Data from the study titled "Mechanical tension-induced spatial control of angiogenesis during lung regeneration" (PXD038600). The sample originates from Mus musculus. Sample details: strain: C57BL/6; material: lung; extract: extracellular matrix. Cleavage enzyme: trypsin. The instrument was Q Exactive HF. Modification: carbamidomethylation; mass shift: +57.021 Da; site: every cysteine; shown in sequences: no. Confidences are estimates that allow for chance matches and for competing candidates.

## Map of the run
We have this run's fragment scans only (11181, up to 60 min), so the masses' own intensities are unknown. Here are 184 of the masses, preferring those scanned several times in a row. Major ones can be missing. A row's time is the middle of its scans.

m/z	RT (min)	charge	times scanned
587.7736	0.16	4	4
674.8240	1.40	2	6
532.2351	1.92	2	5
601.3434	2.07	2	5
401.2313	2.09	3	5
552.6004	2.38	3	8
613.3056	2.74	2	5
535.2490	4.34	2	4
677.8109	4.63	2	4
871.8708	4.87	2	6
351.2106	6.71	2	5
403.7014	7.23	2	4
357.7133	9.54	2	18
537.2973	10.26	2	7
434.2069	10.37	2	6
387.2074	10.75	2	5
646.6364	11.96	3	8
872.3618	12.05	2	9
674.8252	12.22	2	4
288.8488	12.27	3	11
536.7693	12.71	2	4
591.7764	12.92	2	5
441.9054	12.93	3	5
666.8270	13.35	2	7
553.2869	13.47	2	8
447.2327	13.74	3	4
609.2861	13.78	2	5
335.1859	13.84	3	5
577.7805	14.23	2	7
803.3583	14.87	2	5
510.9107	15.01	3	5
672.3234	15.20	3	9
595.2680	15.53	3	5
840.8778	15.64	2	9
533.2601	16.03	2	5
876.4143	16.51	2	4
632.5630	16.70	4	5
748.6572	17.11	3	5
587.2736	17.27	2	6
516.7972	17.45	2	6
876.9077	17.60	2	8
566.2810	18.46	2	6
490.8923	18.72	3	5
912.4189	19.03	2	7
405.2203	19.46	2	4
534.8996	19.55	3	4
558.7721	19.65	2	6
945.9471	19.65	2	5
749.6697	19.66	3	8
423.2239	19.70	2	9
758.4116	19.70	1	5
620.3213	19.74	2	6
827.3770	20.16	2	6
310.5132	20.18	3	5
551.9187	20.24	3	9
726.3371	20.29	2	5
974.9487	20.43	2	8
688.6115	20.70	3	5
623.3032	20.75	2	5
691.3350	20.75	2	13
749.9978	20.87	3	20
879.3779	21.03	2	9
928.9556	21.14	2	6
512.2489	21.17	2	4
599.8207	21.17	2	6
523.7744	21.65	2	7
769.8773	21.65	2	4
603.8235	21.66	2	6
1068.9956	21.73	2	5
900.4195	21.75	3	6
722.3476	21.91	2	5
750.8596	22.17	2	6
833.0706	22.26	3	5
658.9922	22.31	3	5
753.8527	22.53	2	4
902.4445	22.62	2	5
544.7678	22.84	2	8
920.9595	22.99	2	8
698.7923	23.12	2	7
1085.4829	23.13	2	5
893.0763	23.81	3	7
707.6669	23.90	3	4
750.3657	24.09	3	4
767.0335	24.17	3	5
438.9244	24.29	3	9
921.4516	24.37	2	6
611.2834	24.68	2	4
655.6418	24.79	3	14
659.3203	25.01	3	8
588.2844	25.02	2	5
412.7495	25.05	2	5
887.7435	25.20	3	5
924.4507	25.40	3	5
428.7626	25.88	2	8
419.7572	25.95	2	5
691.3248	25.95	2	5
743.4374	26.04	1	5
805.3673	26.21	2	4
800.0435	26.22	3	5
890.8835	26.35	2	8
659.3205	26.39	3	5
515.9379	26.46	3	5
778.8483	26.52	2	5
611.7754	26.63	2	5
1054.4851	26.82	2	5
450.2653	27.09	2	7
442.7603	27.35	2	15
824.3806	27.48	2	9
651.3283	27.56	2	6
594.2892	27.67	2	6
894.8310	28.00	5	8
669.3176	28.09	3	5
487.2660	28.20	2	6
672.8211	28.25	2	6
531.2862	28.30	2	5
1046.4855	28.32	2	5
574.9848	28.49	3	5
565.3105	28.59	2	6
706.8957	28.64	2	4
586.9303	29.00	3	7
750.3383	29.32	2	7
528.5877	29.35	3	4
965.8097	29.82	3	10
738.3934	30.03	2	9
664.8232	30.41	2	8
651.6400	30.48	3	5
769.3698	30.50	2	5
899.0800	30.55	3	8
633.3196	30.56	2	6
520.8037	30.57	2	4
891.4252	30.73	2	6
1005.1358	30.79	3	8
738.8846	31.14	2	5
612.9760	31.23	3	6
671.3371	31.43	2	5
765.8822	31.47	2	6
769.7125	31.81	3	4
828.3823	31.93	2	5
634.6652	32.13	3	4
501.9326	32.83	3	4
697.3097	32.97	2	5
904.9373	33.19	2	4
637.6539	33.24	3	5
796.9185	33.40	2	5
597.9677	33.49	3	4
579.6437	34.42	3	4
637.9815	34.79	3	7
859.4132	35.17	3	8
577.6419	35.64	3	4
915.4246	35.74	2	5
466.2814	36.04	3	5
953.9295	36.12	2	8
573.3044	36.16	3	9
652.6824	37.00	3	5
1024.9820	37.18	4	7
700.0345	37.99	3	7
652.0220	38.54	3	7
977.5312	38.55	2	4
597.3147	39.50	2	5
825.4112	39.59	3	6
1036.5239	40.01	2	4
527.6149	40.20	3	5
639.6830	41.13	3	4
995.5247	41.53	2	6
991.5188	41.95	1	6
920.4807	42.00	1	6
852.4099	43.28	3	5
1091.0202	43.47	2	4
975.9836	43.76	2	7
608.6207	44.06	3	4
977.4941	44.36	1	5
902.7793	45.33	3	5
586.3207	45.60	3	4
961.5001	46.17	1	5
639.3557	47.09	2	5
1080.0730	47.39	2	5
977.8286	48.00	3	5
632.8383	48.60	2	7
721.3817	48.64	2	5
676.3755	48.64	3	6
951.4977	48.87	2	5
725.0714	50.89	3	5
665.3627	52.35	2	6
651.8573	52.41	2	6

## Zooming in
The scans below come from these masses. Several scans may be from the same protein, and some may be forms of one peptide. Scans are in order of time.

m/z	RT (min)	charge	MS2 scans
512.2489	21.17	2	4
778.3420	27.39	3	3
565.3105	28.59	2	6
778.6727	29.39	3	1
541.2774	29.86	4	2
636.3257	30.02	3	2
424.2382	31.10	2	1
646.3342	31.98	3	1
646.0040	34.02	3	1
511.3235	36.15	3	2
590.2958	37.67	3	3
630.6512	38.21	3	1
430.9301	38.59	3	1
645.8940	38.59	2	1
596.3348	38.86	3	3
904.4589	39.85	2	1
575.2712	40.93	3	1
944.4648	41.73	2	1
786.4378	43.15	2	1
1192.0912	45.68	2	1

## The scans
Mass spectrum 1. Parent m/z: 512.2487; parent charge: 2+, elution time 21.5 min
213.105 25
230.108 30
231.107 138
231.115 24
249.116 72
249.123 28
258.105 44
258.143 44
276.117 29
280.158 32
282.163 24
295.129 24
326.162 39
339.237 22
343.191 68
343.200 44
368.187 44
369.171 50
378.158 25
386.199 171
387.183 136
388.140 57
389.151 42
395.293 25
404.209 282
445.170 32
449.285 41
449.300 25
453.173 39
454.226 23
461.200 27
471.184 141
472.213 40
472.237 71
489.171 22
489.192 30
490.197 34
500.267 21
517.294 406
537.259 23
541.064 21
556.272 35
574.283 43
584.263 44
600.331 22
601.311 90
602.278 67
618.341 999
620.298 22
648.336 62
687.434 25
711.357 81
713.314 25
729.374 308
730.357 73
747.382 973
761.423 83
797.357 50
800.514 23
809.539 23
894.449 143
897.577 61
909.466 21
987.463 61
Fragment ions:
618.341  y5
747.382  y6
517.294  y4
729.374  y6-H2O
404.209  y3
386.199  y3-H2O
894.449  y7
387.183  y3-NH3
601.311  y5-NH3
730.357  y6-NH3
472.237  internal ETLQ
602.278  b5-H2O
258.143  y2-H2O
258.105  internal QE
489.192  b4-H2O
249.123  a2
600.331  y5-H2O
500.267  y4-NH3
ID: EFETLQEK - very high, 99%
Source protein: Laminin subunit alpha-3 (Lama3, Q61789)

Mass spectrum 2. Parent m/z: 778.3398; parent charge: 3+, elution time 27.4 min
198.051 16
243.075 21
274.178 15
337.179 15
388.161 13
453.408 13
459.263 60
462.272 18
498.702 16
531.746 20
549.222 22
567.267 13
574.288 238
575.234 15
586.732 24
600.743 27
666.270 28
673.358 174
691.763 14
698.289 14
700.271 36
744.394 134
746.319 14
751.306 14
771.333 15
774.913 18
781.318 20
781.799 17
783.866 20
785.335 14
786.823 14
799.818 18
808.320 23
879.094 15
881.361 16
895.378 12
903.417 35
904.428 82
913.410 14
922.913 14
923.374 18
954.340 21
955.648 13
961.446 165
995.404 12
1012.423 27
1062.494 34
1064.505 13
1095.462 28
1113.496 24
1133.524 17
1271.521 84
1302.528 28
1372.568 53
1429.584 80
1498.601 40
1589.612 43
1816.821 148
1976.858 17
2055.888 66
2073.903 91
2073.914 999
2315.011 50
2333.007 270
Fragment ions:
2073.914  y20
2333.007  precursor
574.288  y6
673.358  y7
961.446  y10
1816.821  y18
744.394  y8
1271.521  b11
904.428  y9
1429.584  b13
2055.888  y20-H2O
459.263  y5
1372.568  b12
1589.612  b14
1062.494  y11
600.743  b10²⁺
531.746  y11²⁺
1133.524  y12
1976.858  y19
337.179  y7²⁺
751.306  b6
567.267  y12²⁺
388.161  internal GCAV
ID: VCPCPHTNSFATGCAVDGGAVR - very high, 99%
Source protein: Laminin subunit alpha-3 (Lama3, Q61789)

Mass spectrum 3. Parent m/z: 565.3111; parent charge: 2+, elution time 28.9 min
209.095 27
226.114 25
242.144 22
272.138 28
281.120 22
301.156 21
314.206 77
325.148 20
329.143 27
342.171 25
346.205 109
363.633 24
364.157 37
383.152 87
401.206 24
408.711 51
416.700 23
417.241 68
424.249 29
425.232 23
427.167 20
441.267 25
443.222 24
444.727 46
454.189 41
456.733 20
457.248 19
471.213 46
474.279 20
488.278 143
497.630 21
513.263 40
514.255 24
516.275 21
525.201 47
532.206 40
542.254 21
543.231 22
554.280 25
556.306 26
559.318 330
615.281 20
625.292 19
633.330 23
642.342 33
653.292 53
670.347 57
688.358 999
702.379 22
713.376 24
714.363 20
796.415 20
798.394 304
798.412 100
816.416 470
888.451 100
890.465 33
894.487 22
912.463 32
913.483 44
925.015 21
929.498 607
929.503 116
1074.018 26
Fragment ions:
688.358  y7
816.416  y8
559.318  y6
488.278  y5
929.503  y9
346.205  y3
798.412  y8-H2O
314.206  b3
417.241  y4
670.347  y7-H2O
408.711  y8²⁺
642.342  b6
912.463  b9
424.249  b4-H2O
329.143  internal QEA
556.306  precursor-H2O²⁺
554.280  b5-NH3
713.376  b7
425.232  b4-NH3
456.733  y9-NH3²⁺
ID: SILQEAAAQAK - very high, 99%
Source protein: Laminin subunit alpha-3 (Lama3, Q61789)

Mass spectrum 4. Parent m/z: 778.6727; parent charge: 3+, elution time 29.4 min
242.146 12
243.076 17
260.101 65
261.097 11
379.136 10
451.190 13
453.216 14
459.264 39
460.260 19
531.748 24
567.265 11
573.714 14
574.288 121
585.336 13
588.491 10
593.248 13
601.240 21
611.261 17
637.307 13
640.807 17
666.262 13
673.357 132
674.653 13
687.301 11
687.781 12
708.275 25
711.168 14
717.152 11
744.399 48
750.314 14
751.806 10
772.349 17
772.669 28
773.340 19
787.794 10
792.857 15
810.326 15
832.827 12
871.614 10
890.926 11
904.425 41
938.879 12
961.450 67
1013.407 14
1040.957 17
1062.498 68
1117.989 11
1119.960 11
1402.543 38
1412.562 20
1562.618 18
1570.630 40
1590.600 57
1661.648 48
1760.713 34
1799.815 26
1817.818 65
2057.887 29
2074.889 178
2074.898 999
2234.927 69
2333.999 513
Relative to scan 2, the neutral mass is about 1.00 Da heavier. Recurring here: scan 2's y6, y7, y8, y9, y10, y11, y11²⁺ and y12²⁺. Moved by the same mass, divided by the ion's charge: that scan's b10²⁺ to 601.240, b14 to 1590.600, y18 to 1817.818, y20 to 2074.898.
Fragment ions:
2074.898  y20
2333.999  precursor
673.357  y7
574.288  y6
2234.927  y21
1062.498  y11
961.450  y10
1817.818  y18
1590.600  b14
1661.648  b15
744.399  y8
904.425  y9
459.264  y5
1760.713  b16
2057.887  y20-NH3
772.669  precursor-H2O³⁺
1799.815  y18-H2O
708.275  internal PCPHTN[Deamidated]
531.748  y11²⁺
601.240  b10²⁺
1412.562  b13-H2O
1562.618  a14
640.807  y13²⁺
451.190  internal PHTN[Deamidated]
593.248  internal PCPHT
567.265  y12²⁺
ID: VCPCPHTN[Deamidated]SFATGCAVDGGAVR - high, 90%
Source protein: Laminin subunit alpha-3 (Lama3, Q61789)

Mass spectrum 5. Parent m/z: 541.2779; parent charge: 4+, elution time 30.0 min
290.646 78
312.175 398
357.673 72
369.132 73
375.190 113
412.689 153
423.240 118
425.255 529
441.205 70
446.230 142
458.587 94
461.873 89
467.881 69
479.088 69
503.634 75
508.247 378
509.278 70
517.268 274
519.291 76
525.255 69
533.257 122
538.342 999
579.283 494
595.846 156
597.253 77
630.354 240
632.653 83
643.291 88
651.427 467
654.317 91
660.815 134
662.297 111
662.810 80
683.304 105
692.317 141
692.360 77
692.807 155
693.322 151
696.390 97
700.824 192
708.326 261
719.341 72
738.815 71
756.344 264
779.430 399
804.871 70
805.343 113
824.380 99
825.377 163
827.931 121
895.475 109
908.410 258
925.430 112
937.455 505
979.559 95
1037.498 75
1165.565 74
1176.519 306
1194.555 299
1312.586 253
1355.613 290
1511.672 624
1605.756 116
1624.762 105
Fragment ions:
538.342  y4
1511.672  b13
425.255  y3
579.283  b5
651.427  y5
312.175  y2
508.247  b4
756.344  b13²⁺
708.326  b6
908.410  b8
1312.586  b11
692.317  b12²⁺
827.931  y14²⁺
683.304  b12-H2O²⁺
1624.762  b14
979.559  y8
461.873  b12³⁺
692.360  y11²⁺
ID: HLQEAEAEKM[Oxidation]EAQLLLHR - very high, 99%
Source protein: Laminin subunit alpha-3 (Lama3, Q61789)

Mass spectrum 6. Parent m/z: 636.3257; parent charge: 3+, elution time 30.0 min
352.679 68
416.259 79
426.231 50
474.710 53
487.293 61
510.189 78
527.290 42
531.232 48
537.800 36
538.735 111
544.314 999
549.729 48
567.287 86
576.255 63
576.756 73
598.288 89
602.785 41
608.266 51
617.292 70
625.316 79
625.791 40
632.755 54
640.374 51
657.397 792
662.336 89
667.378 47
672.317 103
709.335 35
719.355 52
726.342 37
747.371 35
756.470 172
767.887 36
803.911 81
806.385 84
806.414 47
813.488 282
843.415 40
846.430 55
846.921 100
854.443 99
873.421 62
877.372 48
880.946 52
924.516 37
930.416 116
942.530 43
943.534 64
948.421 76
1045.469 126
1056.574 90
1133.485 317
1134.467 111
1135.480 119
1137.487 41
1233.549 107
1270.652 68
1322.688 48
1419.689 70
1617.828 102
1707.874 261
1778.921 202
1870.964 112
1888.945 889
Fragment ions:
544.314  y5
657.397  y6
1133.485  b11-H2O
813.488  y8
1707.874  y16
1778.921  y17
756.470  y7
538.735  b10-H2O²⁺
1134.467  b11-NH3
1233.549  b12-NH3
854.443  y16²⁺
1056.574  y10
567.287  b6-H2O
803.911  y15²⁺
416.259  y3
510.189  internal HENE
948.421  b9-NH3
576.756  b11²⁺ iso1
1419.689  y13-NH3
352.679  b7-H2O²⁺
576.255  b11²⁺
487.293  y4
474.710  b9-NH3²⁺
880.946  y17-H2O²⁺
640.374  y6-NH3
1322.688  y12
942.530  y9
527.290  y5-NH3
625.791  b12²⁺
924.516  y9-H2O
ID: QATGINHENEGVLGAIQR - very high, 99%
Source protein: Laminin subunit alpha-3 (Lama3, Q61789)

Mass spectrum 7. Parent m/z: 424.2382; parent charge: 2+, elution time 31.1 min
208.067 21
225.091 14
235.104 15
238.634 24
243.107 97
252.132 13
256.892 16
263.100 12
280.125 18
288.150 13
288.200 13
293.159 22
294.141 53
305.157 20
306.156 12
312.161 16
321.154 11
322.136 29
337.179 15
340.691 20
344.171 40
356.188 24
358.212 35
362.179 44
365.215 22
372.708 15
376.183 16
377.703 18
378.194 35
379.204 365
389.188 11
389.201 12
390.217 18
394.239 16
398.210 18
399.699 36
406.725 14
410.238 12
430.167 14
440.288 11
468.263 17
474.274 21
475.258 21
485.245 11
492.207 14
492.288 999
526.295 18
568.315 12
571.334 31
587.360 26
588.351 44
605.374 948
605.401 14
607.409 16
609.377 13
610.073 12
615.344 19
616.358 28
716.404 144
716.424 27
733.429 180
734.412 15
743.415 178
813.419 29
Fragment ions:
492.288  y4
605.374  y5
379.204  y3
733.429  y6
716.404  y6-NH3
243.107  b2
362.179  y3-NH3
588.351  y5-NH3
356.188  b3
475.258  y4-NH3
305.157  y2-NH3
526.295  b5
ID: NQLLGFR - very high, 99%
Source protein: Laminin subunit alpha-3 (Lama3, Q61789)

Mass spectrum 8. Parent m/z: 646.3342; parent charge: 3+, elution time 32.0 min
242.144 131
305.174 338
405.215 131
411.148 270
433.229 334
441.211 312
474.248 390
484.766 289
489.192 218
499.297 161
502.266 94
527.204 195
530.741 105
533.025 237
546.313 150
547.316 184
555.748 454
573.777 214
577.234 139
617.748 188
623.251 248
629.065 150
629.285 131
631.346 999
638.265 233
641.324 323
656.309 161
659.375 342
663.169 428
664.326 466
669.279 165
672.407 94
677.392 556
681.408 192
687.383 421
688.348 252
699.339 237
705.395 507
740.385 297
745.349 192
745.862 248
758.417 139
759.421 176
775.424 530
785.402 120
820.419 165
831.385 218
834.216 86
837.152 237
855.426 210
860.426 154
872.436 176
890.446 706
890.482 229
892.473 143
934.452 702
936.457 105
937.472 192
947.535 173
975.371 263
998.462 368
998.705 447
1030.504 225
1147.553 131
Fragment ions:
890.446  y8
934.452  b8
677.392  a6
775.424  y7
705.395  b6
687.383  b6-H2O
305.174  y3
433.229  y4
688.348  b6-NH3
745.862  y13-H2O²⁺
1030.504  b9-NH3
872.436  y8-H2O
820.419  b7
860.426  b15²⁺
546.313  y5
758.417  y7-NH3
502.266  y9²⁺
ID: KAQTLYN[Deamidated]NIDQTIQSAK - moderate, 80% or KAQTLYNN[Deamidated]IDQTIQSAK - very low, 10%
Source protein: Laminin subunit alpha-3 (Lama3, Q61789)

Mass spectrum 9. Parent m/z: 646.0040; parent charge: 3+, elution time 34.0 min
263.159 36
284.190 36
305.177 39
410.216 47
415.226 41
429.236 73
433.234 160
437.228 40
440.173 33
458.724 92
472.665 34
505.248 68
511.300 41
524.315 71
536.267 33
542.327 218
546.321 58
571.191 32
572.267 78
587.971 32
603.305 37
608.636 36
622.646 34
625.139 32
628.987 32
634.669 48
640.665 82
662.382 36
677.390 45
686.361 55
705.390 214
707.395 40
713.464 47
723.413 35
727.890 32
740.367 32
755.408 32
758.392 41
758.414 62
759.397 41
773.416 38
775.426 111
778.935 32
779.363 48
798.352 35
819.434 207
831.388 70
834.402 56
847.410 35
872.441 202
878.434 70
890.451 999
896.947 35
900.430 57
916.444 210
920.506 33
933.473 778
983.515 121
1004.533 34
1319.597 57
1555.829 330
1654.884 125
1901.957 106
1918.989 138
Fragment ions:
890.451  y8
933.473  b8
542.327  b5
705.390  b6
916.444  b8-NH3
819.434  b7
872.441  y8-H2O
433.234  y4
775.426  y7
458.724  b8-NH3²⁺
429.236  b4
524.315  b5-H2O
546.321  y5
410.216  b7²⁺
677.390  a6
415.226  y4-H2O
758.392  y7-NH3
305.177  y3
603.305  y16³⁺
ID: KAQTLYNNIDQTIQSAK - very high, 99%
Source protein: Laminin subunit alpha-3 (Lama3, Q61789)

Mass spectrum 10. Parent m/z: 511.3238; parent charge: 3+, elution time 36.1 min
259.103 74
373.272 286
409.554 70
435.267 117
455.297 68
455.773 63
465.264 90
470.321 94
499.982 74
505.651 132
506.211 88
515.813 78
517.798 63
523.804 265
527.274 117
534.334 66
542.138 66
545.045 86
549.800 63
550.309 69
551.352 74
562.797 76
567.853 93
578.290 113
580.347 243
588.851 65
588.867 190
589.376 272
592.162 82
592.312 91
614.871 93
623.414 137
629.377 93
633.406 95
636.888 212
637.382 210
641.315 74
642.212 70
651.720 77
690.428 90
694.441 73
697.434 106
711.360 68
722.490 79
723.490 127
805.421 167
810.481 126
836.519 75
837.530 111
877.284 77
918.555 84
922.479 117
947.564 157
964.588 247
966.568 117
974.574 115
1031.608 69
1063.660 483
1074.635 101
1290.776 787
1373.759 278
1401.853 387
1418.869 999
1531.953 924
Fragment ions:
1418.869  y12
1531.953  precursor
1290.776  y11
1063.660  y9
1401.853  y12-NH3
373.272  y3
523.804  b9²⁺
964.588  y8
580.347  b10²⁺
636.888  b11²⁺
637.382  y11-NH3²⁺
588.867  y10²⁺
947.564  y8-NH3
623.414  y5
505.651  precursor-NH3³⁺
810.481  b7
722.490  y6
836.519  y7
551.352  b5-NH3
455.297  internal KNIV
ID: IKNIVQNVHILLK - very high, 99%
Source protein: Laminin subunit alpha-3 (Lama3, Q61789)

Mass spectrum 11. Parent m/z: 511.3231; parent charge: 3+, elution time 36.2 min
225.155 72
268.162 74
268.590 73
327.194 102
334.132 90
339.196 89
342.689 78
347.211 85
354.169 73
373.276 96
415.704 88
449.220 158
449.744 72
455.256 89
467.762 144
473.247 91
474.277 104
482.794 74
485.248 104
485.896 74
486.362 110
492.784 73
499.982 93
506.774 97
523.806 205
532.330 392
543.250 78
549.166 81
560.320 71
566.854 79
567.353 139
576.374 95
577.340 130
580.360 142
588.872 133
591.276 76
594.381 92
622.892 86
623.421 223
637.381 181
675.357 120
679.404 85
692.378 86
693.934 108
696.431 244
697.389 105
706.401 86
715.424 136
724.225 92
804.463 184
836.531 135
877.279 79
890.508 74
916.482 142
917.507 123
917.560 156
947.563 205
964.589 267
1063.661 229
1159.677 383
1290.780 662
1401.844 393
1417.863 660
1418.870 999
Same precursor as scan 10 and at about the same time. The peaks in common include that scan's y3, y5, y7, y8, y9, y10²⁺, y11 and y12.
Fragment ions:
1418.870  y12
1290.780  y11
1401.844  y12-NH3
532.330  y9²⁺
1159.677  b10
964.589  y8
696.431  b6
1063.661  y9
623.421  y5
523.806  b9²⁺
947.563  y8-NH3
637.381  y11-NH3²⁺
580.360  y10-NH3²⁺
836.531  y7
588.872  y10²⁺
486.362  y4
474.277  y8-NH3²⁺
373.276  y3
339.196  b3-NH3
455.256  internal NIVQ
679.404  b6-NH3
482.794  y8²⁺
225.155  b2-NH3
ID: IKNIVQNVHILLK - very high, 99%
Source protein: Laminin subunit alpha-3 (Lama3, Q61789)

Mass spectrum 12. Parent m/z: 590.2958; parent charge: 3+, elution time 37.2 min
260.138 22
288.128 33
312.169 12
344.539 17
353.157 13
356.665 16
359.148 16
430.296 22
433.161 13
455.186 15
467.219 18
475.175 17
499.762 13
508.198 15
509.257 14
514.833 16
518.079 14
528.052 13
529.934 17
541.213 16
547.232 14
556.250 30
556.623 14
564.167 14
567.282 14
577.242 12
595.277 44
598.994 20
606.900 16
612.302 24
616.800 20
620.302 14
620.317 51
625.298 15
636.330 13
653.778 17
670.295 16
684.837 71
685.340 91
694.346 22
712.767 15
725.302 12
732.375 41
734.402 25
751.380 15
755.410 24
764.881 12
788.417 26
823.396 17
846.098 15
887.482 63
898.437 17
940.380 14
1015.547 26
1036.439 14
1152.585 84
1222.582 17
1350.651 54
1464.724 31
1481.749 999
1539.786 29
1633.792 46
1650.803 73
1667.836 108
Fragment ions:
1481.749  y13
1667.836  y14
685.340  y12²⁺ iso1
1152.585  y10
1650.803  y14-NH3
684.837  y12²⁺
887.482  y8
1350.651  y12-H2O
620.317  y11²⁺
732.375  y13-H2O²⁺
1464.724  y13-NH3
788.417  y7
1015.547  y9
430.296  y4
260.138  a2
467.219  internal LESH
1222.582  y11-NH3
670.295  b11²⁺
499.762  y9-NH3²⁺
353.157  internal SHQ
ID: TWLESHQVENN[Deamidated]GLLK - high, 90% or TWLESHQVEN[Deamidated]NGLLK - very low, 10%
Source protein: Laminin subunit alpha-3 (Lama3, Q61789)

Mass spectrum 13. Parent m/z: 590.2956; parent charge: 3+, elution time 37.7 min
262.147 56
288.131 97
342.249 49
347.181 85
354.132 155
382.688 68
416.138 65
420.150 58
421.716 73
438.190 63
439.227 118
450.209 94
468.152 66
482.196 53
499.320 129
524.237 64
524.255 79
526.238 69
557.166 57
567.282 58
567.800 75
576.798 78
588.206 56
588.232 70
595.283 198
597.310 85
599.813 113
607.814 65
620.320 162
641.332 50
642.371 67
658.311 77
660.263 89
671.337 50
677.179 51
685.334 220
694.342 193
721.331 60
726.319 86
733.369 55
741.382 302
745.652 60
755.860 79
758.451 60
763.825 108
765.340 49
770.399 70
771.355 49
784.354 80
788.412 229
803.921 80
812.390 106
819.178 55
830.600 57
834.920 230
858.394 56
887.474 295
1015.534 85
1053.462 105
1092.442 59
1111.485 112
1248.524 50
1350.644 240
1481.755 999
Same precursor as scan 12. Shared peaks include that scan's y7, y8, y9, y11²⁺ and y13.
Fragment ions:
1481.755  y13
741.382  y13²⁺
887.474  y8
1350.644  y12-H2O
788.412  y7
620.320  y11²⁺
288.131  b2
1015.534  y9
576.798  y10²⁺
567.800  y10-H2O²⁺
770.399  y7-H2O
416.138  internal ENN[Deamidated]G
482.196  internal ESHQ
ID: TWLESHQVENN[Deamidated]GLLK - moderate, 65% or TWLESHQVEN[Deamidated]NGLLK - very low, 15%
Source protein: Laminin subunit alpha-3 (Lama3, Q61789)

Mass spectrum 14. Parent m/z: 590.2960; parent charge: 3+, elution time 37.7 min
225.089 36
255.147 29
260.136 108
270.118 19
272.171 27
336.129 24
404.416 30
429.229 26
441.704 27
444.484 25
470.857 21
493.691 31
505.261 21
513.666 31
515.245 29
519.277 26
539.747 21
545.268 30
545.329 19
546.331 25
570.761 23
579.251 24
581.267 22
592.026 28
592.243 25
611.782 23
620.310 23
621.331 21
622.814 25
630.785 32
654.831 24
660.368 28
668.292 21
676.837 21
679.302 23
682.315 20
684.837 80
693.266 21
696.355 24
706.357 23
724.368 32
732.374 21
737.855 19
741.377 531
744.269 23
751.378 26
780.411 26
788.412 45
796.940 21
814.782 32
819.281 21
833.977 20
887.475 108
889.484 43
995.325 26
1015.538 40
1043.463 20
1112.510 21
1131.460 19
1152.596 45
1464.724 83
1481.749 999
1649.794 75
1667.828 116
The same precursor as scan 12. The peaks in common include scan 12's y7, y8, y9, y10, y11²⁺, y12²⁺, y13 and y14.
Fragment ions:
1481.749  y13
741.377  y13²⁺
1667.828  y14
260.136  a2
887.475  y8
1464.724  y13-NH3
684.837  y12²⁺
1649.794  y14-H2O
788.412  y7
1152.596  y10
1015.538  y9
441.704  b7²⁺
620.310  y11²⁺
732.374  y13-H2O²⁺
270.118  b2-H2O
545.329  y5
ID: TWLESHQVENN[Deamidated]GLLK - high, 90%
Source protein: Laminin subunit alpha-3 (Lama3, Q61789)

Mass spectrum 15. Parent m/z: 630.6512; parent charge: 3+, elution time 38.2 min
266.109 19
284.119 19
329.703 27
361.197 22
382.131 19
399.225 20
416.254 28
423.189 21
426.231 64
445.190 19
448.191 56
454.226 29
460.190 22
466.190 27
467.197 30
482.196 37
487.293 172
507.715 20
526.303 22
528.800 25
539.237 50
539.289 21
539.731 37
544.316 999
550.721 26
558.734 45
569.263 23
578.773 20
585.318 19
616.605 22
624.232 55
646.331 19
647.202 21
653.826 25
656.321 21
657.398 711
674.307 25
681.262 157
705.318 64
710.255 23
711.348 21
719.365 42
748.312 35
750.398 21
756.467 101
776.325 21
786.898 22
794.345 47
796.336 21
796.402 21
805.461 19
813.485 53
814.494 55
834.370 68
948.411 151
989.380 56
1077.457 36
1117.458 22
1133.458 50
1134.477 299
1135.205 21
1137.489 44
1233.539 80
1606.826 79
Against scan 6, this peptide measures about 17.02 Da lighter. Shared peaks include scan 6's y3, y4, y5, y6, y7 and y8.
Fragment ions:
544.316  y5
657.398  y6
1134.477  b11
487.293  y4
948.411  b9
756.467  y7
1233.539  b12
1606.826  y15
834.370  b8
426.231  a5
705.318  b7
814.494  y8 iso1
813.485  y8
539.237  b10²⁺
558.734  b11-H2O²⁺
1077.457  b10
454.226  b5
416.254  y3
466.190  b9-NH3²⁺
528.800  y10²⁺
1117.458  b11-NH3
399.225  y3-NH3
266.109  b3-H2O
284.119  b3
ID: [Gln->pyro-Glu]-QATGINHENEGVLGAIQR - very high, 99%
Source protein: Laminin subunit alpha-3 (Lama3, Q61789)

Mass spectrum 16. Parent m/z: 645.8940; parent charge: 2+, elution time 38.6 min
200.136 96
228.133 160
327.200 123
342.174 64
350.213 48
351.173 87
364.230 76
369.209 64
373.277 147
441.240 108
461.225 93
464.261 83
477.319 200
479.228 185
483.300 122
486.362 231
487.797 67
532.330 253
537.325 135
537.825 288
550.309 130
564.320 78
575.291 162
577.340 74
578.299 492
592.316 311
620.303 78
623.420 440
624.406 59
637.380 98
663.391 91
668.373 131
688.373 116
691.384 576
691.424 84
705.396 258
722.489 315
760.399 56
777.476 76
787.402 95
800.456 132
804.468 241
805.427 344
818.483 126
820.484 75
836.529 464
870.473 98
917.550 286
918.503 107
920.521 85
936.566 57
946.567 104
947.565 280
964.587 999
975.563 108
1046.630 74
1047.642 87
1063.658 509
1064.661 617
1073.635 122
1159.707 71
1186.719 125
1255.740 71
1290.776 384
Compared with scan 11, this peptide measures about 241.17 Da lighter. Shared peaks include scan 11's y3, y4, y5, y7, y8, y9 and y9²⁺. Moved by the same mass: that scan's b10 to 918.503 (b8 here).
Fragment ions:
964.587  y8
1064.661  y9 iso1
1063.658  y9
836.529  y7
623.420  y5
1290.776  precursor
805.427  b7
722.489  y6
947.565  y8-NH3
532.330  y9²⁺
486.362  y4
477.319  internal HILL
228.133  b2
373.277  y3
668.373  b6
327.200  b3
441.240  internal VQNV
918.503  b8
637.380  precursor-NH3²⁺
200.136  a2
351.173  internal NVH
1047.642  y9-NH3 iso1
464.261  internal NVHI
364.230  internal HIL
1046.630  y9-NH3
1159.707  y10-NH3
342.174  internal VQN
ID: NIVQNVHILLK - very high, 99%
Source protein: Laminin subunit alpha-3 (Lama3, Q61789)

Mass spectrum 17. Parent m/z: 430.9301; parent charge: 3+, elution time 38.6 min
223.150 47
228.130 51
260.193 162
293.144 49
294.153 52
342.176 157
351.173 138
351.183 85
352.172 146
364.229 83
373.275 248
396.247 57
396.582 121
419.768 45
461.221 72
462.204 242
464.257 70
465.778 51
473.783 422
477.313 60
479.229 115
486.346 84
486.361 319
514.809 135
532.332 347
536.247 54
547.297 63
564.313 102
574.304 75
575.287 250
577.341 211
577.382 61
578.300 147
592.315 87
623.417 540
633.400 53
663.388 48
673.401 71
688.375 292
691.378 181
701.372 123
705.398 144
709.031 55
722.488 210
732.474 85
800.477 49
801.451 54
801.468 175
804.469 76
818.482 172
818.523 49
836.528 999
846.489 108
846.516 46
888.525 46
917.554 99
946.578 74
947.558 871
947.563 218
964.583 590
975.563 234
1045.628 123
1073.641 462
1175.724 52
The same neutral mass as scan 16, in a different charge state and at about the same time. The peaks in common include that scan's b2, y3, y4, y5, y6, y7, y8 and y9²⁺.
Fragment ions:
836.528  y7
964.583  y8
623.417  y5
532.332  y9²⁺
486.361  y4
373.275  y3
947.563  y8-NH3
722.488  y6
260.193  y2
342.176  internal VQN
351.173  internal NVH
479.229  internal QNVH
364.229  internal HIL
464.257  internal NVHI
477.313  internal HILL
228.130  b2
ID: NIVQNVHILLK - very high, 99%
Source protein: Laminin subunit alpha-3 (Lama3, Q61789)

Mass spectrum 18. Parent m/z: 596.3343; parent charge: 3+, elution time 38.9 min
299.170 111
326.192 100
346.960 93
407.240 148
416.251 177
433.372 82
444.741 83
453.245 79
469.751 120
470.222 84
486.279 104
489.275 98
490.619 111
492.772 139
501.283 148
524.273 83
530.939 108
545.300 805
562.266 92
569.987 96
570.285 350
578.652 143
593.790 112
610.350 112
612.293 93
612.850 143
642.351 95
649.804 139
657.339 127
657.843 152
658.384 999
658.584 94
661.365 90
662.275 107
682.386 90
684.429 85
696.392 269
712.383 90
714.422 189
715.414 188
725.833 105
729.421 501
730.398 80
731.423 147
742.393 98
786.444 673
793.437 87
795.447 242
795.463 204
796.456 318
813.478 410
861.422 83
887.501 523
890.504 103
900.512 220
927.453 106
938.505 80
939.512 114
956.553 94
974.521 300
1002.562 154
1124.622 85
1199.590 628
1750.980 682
Fragment ions:
658.384  y5
545.300  y4
786.444  y7
729.421  y6
813.478  b8
796.456  b8-NH3
974.521  y9
900.512  b9
795.463  b8-H2O
407.240  b8²⁺
501.283  b10²⁺
612.850  b13-H2O²⁺
492.772  b10-NH3²⁺
610.350  b6-NH3
299.170  internal LQG
ID: SKLQGLSVSTGALEQIR - high, 90%
Source protein: Laminin subunit alpha-3 (Lama3, Q61789)

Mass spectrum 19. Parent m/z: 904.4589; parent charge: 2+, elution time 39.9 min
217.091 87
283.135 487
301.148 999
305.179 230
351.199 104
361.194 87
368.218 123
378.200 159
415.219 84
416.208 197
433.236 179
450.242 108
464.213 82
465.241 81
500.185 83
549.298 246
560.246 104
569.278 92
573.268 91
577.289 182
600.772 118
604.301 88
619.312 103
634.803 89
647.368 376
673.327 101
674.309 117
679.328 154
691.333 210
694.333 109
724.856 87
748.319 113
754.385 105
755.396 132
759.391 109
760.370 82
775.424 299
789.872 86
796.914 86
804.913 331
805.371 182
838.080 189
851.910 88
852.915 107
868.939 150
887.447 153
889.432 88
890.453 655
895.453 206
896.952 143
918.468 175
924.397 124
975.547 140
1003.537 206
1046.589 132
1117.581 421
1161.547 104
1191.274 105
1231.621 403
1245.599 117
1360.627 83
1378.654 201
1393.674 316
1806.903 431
Against scan 9, this peptide measures about 128.09 Da lighter. The peaks in common include that scan's y3, y4, y7 and y8. Shifted by that mass: that scan's b4 to 301.148 (b3 here), b6 to 577.289 (b5 here), b7 to 691.333 (b6 here), b8 to 805.371 (b7 here).
Fragment ions:
301.148  b3
890.453  y8
283.135  b3-H2O
1117.581  y10
1231.621  y11
647.368  y6
804.913  y14²⁺
775.424  y7
549.298  a5
305.179  y3
691.333  b6
895.453  precursor-H2O²⁺
1003.537  y9
416.208  y4-NH3
577.289  b5
805.371  b7
433.236  y4
918.468  b8
378.200  internal TLY
868.939  y15²⁺
674.309  b6-NH3
754.385  y13²⁺
1161.547  b10
673.327  b6-H2O
ID: AQTLYNNIDQTIQSAK - very high, 98%
Source protein: Laminin subunit alpha-3 (Lama3, Q61789)

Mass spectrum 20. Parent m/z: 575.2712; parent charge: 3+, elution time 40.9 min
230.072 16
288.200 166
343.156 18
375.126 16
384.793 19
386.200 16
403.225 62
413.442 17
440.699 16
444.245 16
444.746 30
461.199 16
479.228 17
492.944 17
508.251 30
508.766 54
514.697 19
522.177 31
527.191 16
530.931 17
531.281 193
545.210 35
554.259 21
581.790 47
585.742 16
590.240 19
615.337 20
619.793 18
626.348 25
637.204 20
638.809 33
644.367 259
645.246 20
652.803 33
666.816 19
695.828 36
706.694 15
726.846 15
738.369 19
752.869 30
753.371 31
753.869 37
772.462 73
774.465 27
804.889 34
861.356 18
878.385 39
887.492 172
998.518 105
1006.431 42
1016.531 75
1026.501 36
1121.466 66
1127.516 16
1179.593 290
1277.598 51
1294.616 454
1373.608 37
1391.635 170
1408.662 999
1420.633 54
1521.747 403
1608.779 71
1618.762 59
Fragment ions:
1408.662  y11
1294.616  y10
1521.747  y12
1179.593  y9
644.367  y5
531.281  y4
887.492  y7
1391.635  y11-NH3
288.200  y2
998.518  y8-H2O
1016.531  y8
772.462  y6
1608.779  y13
403.225  y3
508.766  y8²⁺
1277.598  y10-NH3
581.790  y9-NH3²⁺
753.869  y12-NH3²⁺ iso2
695.828  y11-H2O²⁺
545.210  b5
804.889  y13²⁺
638.809  y10-H2O²⁺
753.371  y12-NH3²⁺ iso1
522.177  internal NDYE
752.869  y12-NH3²⁺
626.348  y5-H2O
343.156  internal LND
444.245  y7²⁺
386.200  y3-NH3
ID: DSLNDYEDKLQDLR - very high, 99%
Source protein: Laminin subunit alpha-3 (Lama3, Q61789)

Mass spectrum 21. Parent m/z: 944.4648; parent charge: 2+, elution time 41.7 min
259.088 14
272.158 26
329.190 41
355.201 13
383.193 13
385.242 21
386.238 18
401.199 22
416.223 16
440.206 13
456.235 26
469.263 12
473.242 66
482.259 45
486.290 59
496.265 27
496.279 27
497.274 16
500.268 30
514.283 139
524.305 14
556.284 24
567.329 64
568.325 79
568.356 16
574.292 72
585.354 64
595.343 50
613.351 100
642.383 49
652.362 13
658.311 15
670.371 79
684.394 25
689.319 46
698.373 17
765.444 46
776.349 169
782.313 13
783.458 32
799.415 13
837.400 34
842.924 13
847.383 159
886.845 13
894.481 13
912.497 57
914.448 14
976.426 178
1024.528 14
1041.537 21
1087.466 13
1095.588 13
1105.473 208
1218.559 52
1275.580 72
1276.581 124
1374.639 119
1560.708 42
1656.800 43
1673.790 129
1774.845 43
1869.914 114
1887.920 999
Fragment ions:
1887.920  precursor
1105.473  y11
976.426  y10
776.349  y8
847.383  y9
514.283  b5
1673.790  y17
1374.639  y14
613.351  b6
670.371  b7
1275.580  y13
574.292  y6
473.242  y5
585.354  a6
486.290  a5
912.497  b9
1218.559  y12
595.343  b6-H2O
642.383  a7
765.444  b8-H2O
689.319  y7
1774.845  y18
1560.708  y16
329.190  y3
837.400  y17²⁺
783.458  b8
496.279  b5-H2O
272.158  internal TLG
556.284  y6-H2O
401.199  internal TLGE
1041.537  b10
385.242  b4
416.223  y4
894.481  b9-H2O
652.362  b7-H2O
1087.466  y11-H2O
ID: LTLGEVGLEEASDTGSGPR - very high, 99%
Source protein: Laminin subunit alpha-3 (Lama3, Q61789)

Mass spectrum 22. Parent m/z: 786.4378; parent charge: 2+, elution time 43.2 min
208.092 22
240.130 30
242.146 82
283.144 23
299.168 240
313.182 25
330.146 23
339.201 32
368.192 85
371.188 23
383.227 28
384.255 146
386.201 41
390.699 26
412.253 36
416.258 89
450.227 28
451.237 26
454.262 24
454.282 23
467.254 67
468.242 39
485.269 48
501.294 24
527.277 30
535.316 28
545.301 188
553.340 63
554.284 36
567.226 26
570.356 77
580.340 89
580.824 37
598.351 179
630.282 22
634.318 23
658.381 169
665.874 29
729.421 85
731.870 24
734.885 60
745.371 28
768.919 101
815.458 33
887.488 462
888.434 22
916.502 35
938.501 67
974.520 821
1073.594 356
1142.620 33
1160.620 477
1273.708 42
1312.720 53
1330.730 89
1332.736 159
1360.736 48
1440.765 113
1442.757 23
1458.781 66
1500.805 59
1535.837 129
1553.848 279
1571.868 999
Against scan 18, this peptide measures about 215.12 Da lighter. Recurring here: scan 18's y4, y5, y6 and y9. Moved by the same mass: that scan's b8 to 598.351 (b6 here).
Fragment ions:
1571.868  precursor
974.520  y9
1160.620  y11
887.488  y8
1073.594  y10
299.168  b3
545.301  y4
598.351  b6
658.381  y5
384.255  a4
1440.765  y14-H2O
580.340  b6-H2O
416.258  y3
1330.730  y13
729.421  y6
242.146  b2
570.356  a6
1458.781  y14
1312.720  y13-H2O
1273.708  y12
386.201  internal QGLS
580.824  y11²⁺
412.253  b4
1142.620  y11-H2O
665.874  y13²⁺
371.188  internal LEQ
ID: LQGLSVSTGALEQIR - very high, 99%
Source protein: Laminin subunit alpha-3 (Lama3, Q61789)

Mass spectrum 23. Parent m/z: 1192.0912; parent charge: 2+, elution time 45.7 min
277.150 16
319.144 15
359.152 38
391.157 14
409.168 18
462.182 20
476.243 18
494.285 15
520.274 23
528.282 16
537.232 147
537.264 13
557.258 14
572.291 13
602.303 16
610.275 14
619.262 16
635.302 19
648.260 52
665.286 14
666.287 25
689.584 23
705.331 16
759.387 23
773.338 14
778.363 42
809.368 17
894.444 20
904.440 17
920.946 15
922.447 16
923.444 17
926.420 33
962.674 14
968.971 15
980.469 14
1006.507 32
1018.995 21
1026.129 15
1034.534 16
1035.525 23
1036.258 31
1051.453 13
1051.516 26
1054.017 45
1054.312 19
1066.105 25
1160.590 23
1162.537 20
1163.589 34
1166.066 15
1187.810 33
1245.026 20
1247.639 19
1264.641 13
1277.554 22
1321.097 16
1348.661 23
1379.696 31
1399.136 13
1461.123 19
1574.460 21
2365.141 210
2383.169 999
Fragment ions:
2383.169  precursor
537.232  y4
648.260  y5-NH3
1054.017  y19²⁺
778.363  y6
359.152  internal ATAD
1163.589  b11
1035.525  b10
1348.661  y11
520.274  b5
635.302  b6
1247.639  b12-NH3
409.168  y3
809.368  b8
904.440  b9-H2O
923.444  y16-H2O²⁺
922.447  b9
277.150  b2
665.286  y5
391.157  y3-H2O
1264.641  b12
ID: YLATADSSLLQTNNLLQQM[Oxidation]DK - very high, 99%
Source protein: Laminin subunit alpha-3 (Lama3, Q61789)

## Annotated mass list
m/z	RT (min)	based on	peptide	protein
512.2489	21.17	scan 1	EFETLQEK	Lama3
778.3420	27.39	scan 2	VCPCPHTNSFATGCAVDGGAVR	Lama3
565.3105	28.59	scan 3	SILQEAAAQAK	Lama3
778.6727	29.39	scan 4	VCPCPHTN[Deamidated]SFATGCAVDGGAVR	Lama3
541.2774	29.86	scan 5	HLQEAEAEKM[Oxidation]EAQLLLHR	Lama3
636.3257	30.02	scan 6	QATGINHENEGVLGAIQR	Lama3
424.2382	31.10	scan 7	NQLLGFR	Lama3
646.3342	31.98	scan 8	KAQTLYN[Deamidated]NIDQTIQSAK (site uncertain)	Lama3
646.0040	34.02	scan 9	KAQTLYNNIDQTIQSAK	Lama3
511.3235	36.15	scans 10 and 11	IKNIVQNVHILLK	Lama3
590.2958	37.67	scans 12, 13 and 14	TWLESHQVENN[Deamidated]GLLK	Lama3
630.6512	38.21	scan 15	[Gln->pyro-Glu]-QATGINHENEGVLGAIQR	Lama3
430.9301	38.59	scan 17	NIVQNVHILLK	Lama3
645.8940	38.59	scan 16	NIVQNVHILLK	Lama3
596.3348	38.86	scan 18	SKLQGLSVSTGALEQIR	Lama3
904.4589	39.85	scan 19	AQTLYNNIDQTIQSAK	Lama3
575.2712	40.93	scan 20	DSLNDYEDKLQDLR	Lama3
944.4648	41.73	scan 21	LTLGEVGLEEASDTGSGPR	Lama3
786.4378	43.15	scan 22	LQGLSVSTGALEQIR	Lama3
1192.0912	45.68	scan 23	YLATADSSLLQTNNLLQQM[Oxidation]DK	Lama3

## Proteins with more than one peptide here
- Scans 1, 2, 3, 4, 5, 6, 7, 8, 9, 10, 11, 12, 13, 14, 15, 16, 17, 18, 19, 20, 21, 22 and 23: 16 peptides of Laminin subunit alpha-3 (Lama3, Q61789). These scans cover residues 1626-1644, 1730-1751, 1842-1858, 1869-1875, 1898-1905, 1912-1928, 1934-1946, 1985-2002, 2005-2019, 2023-2065 and 2080-2100 of its 3330 residues.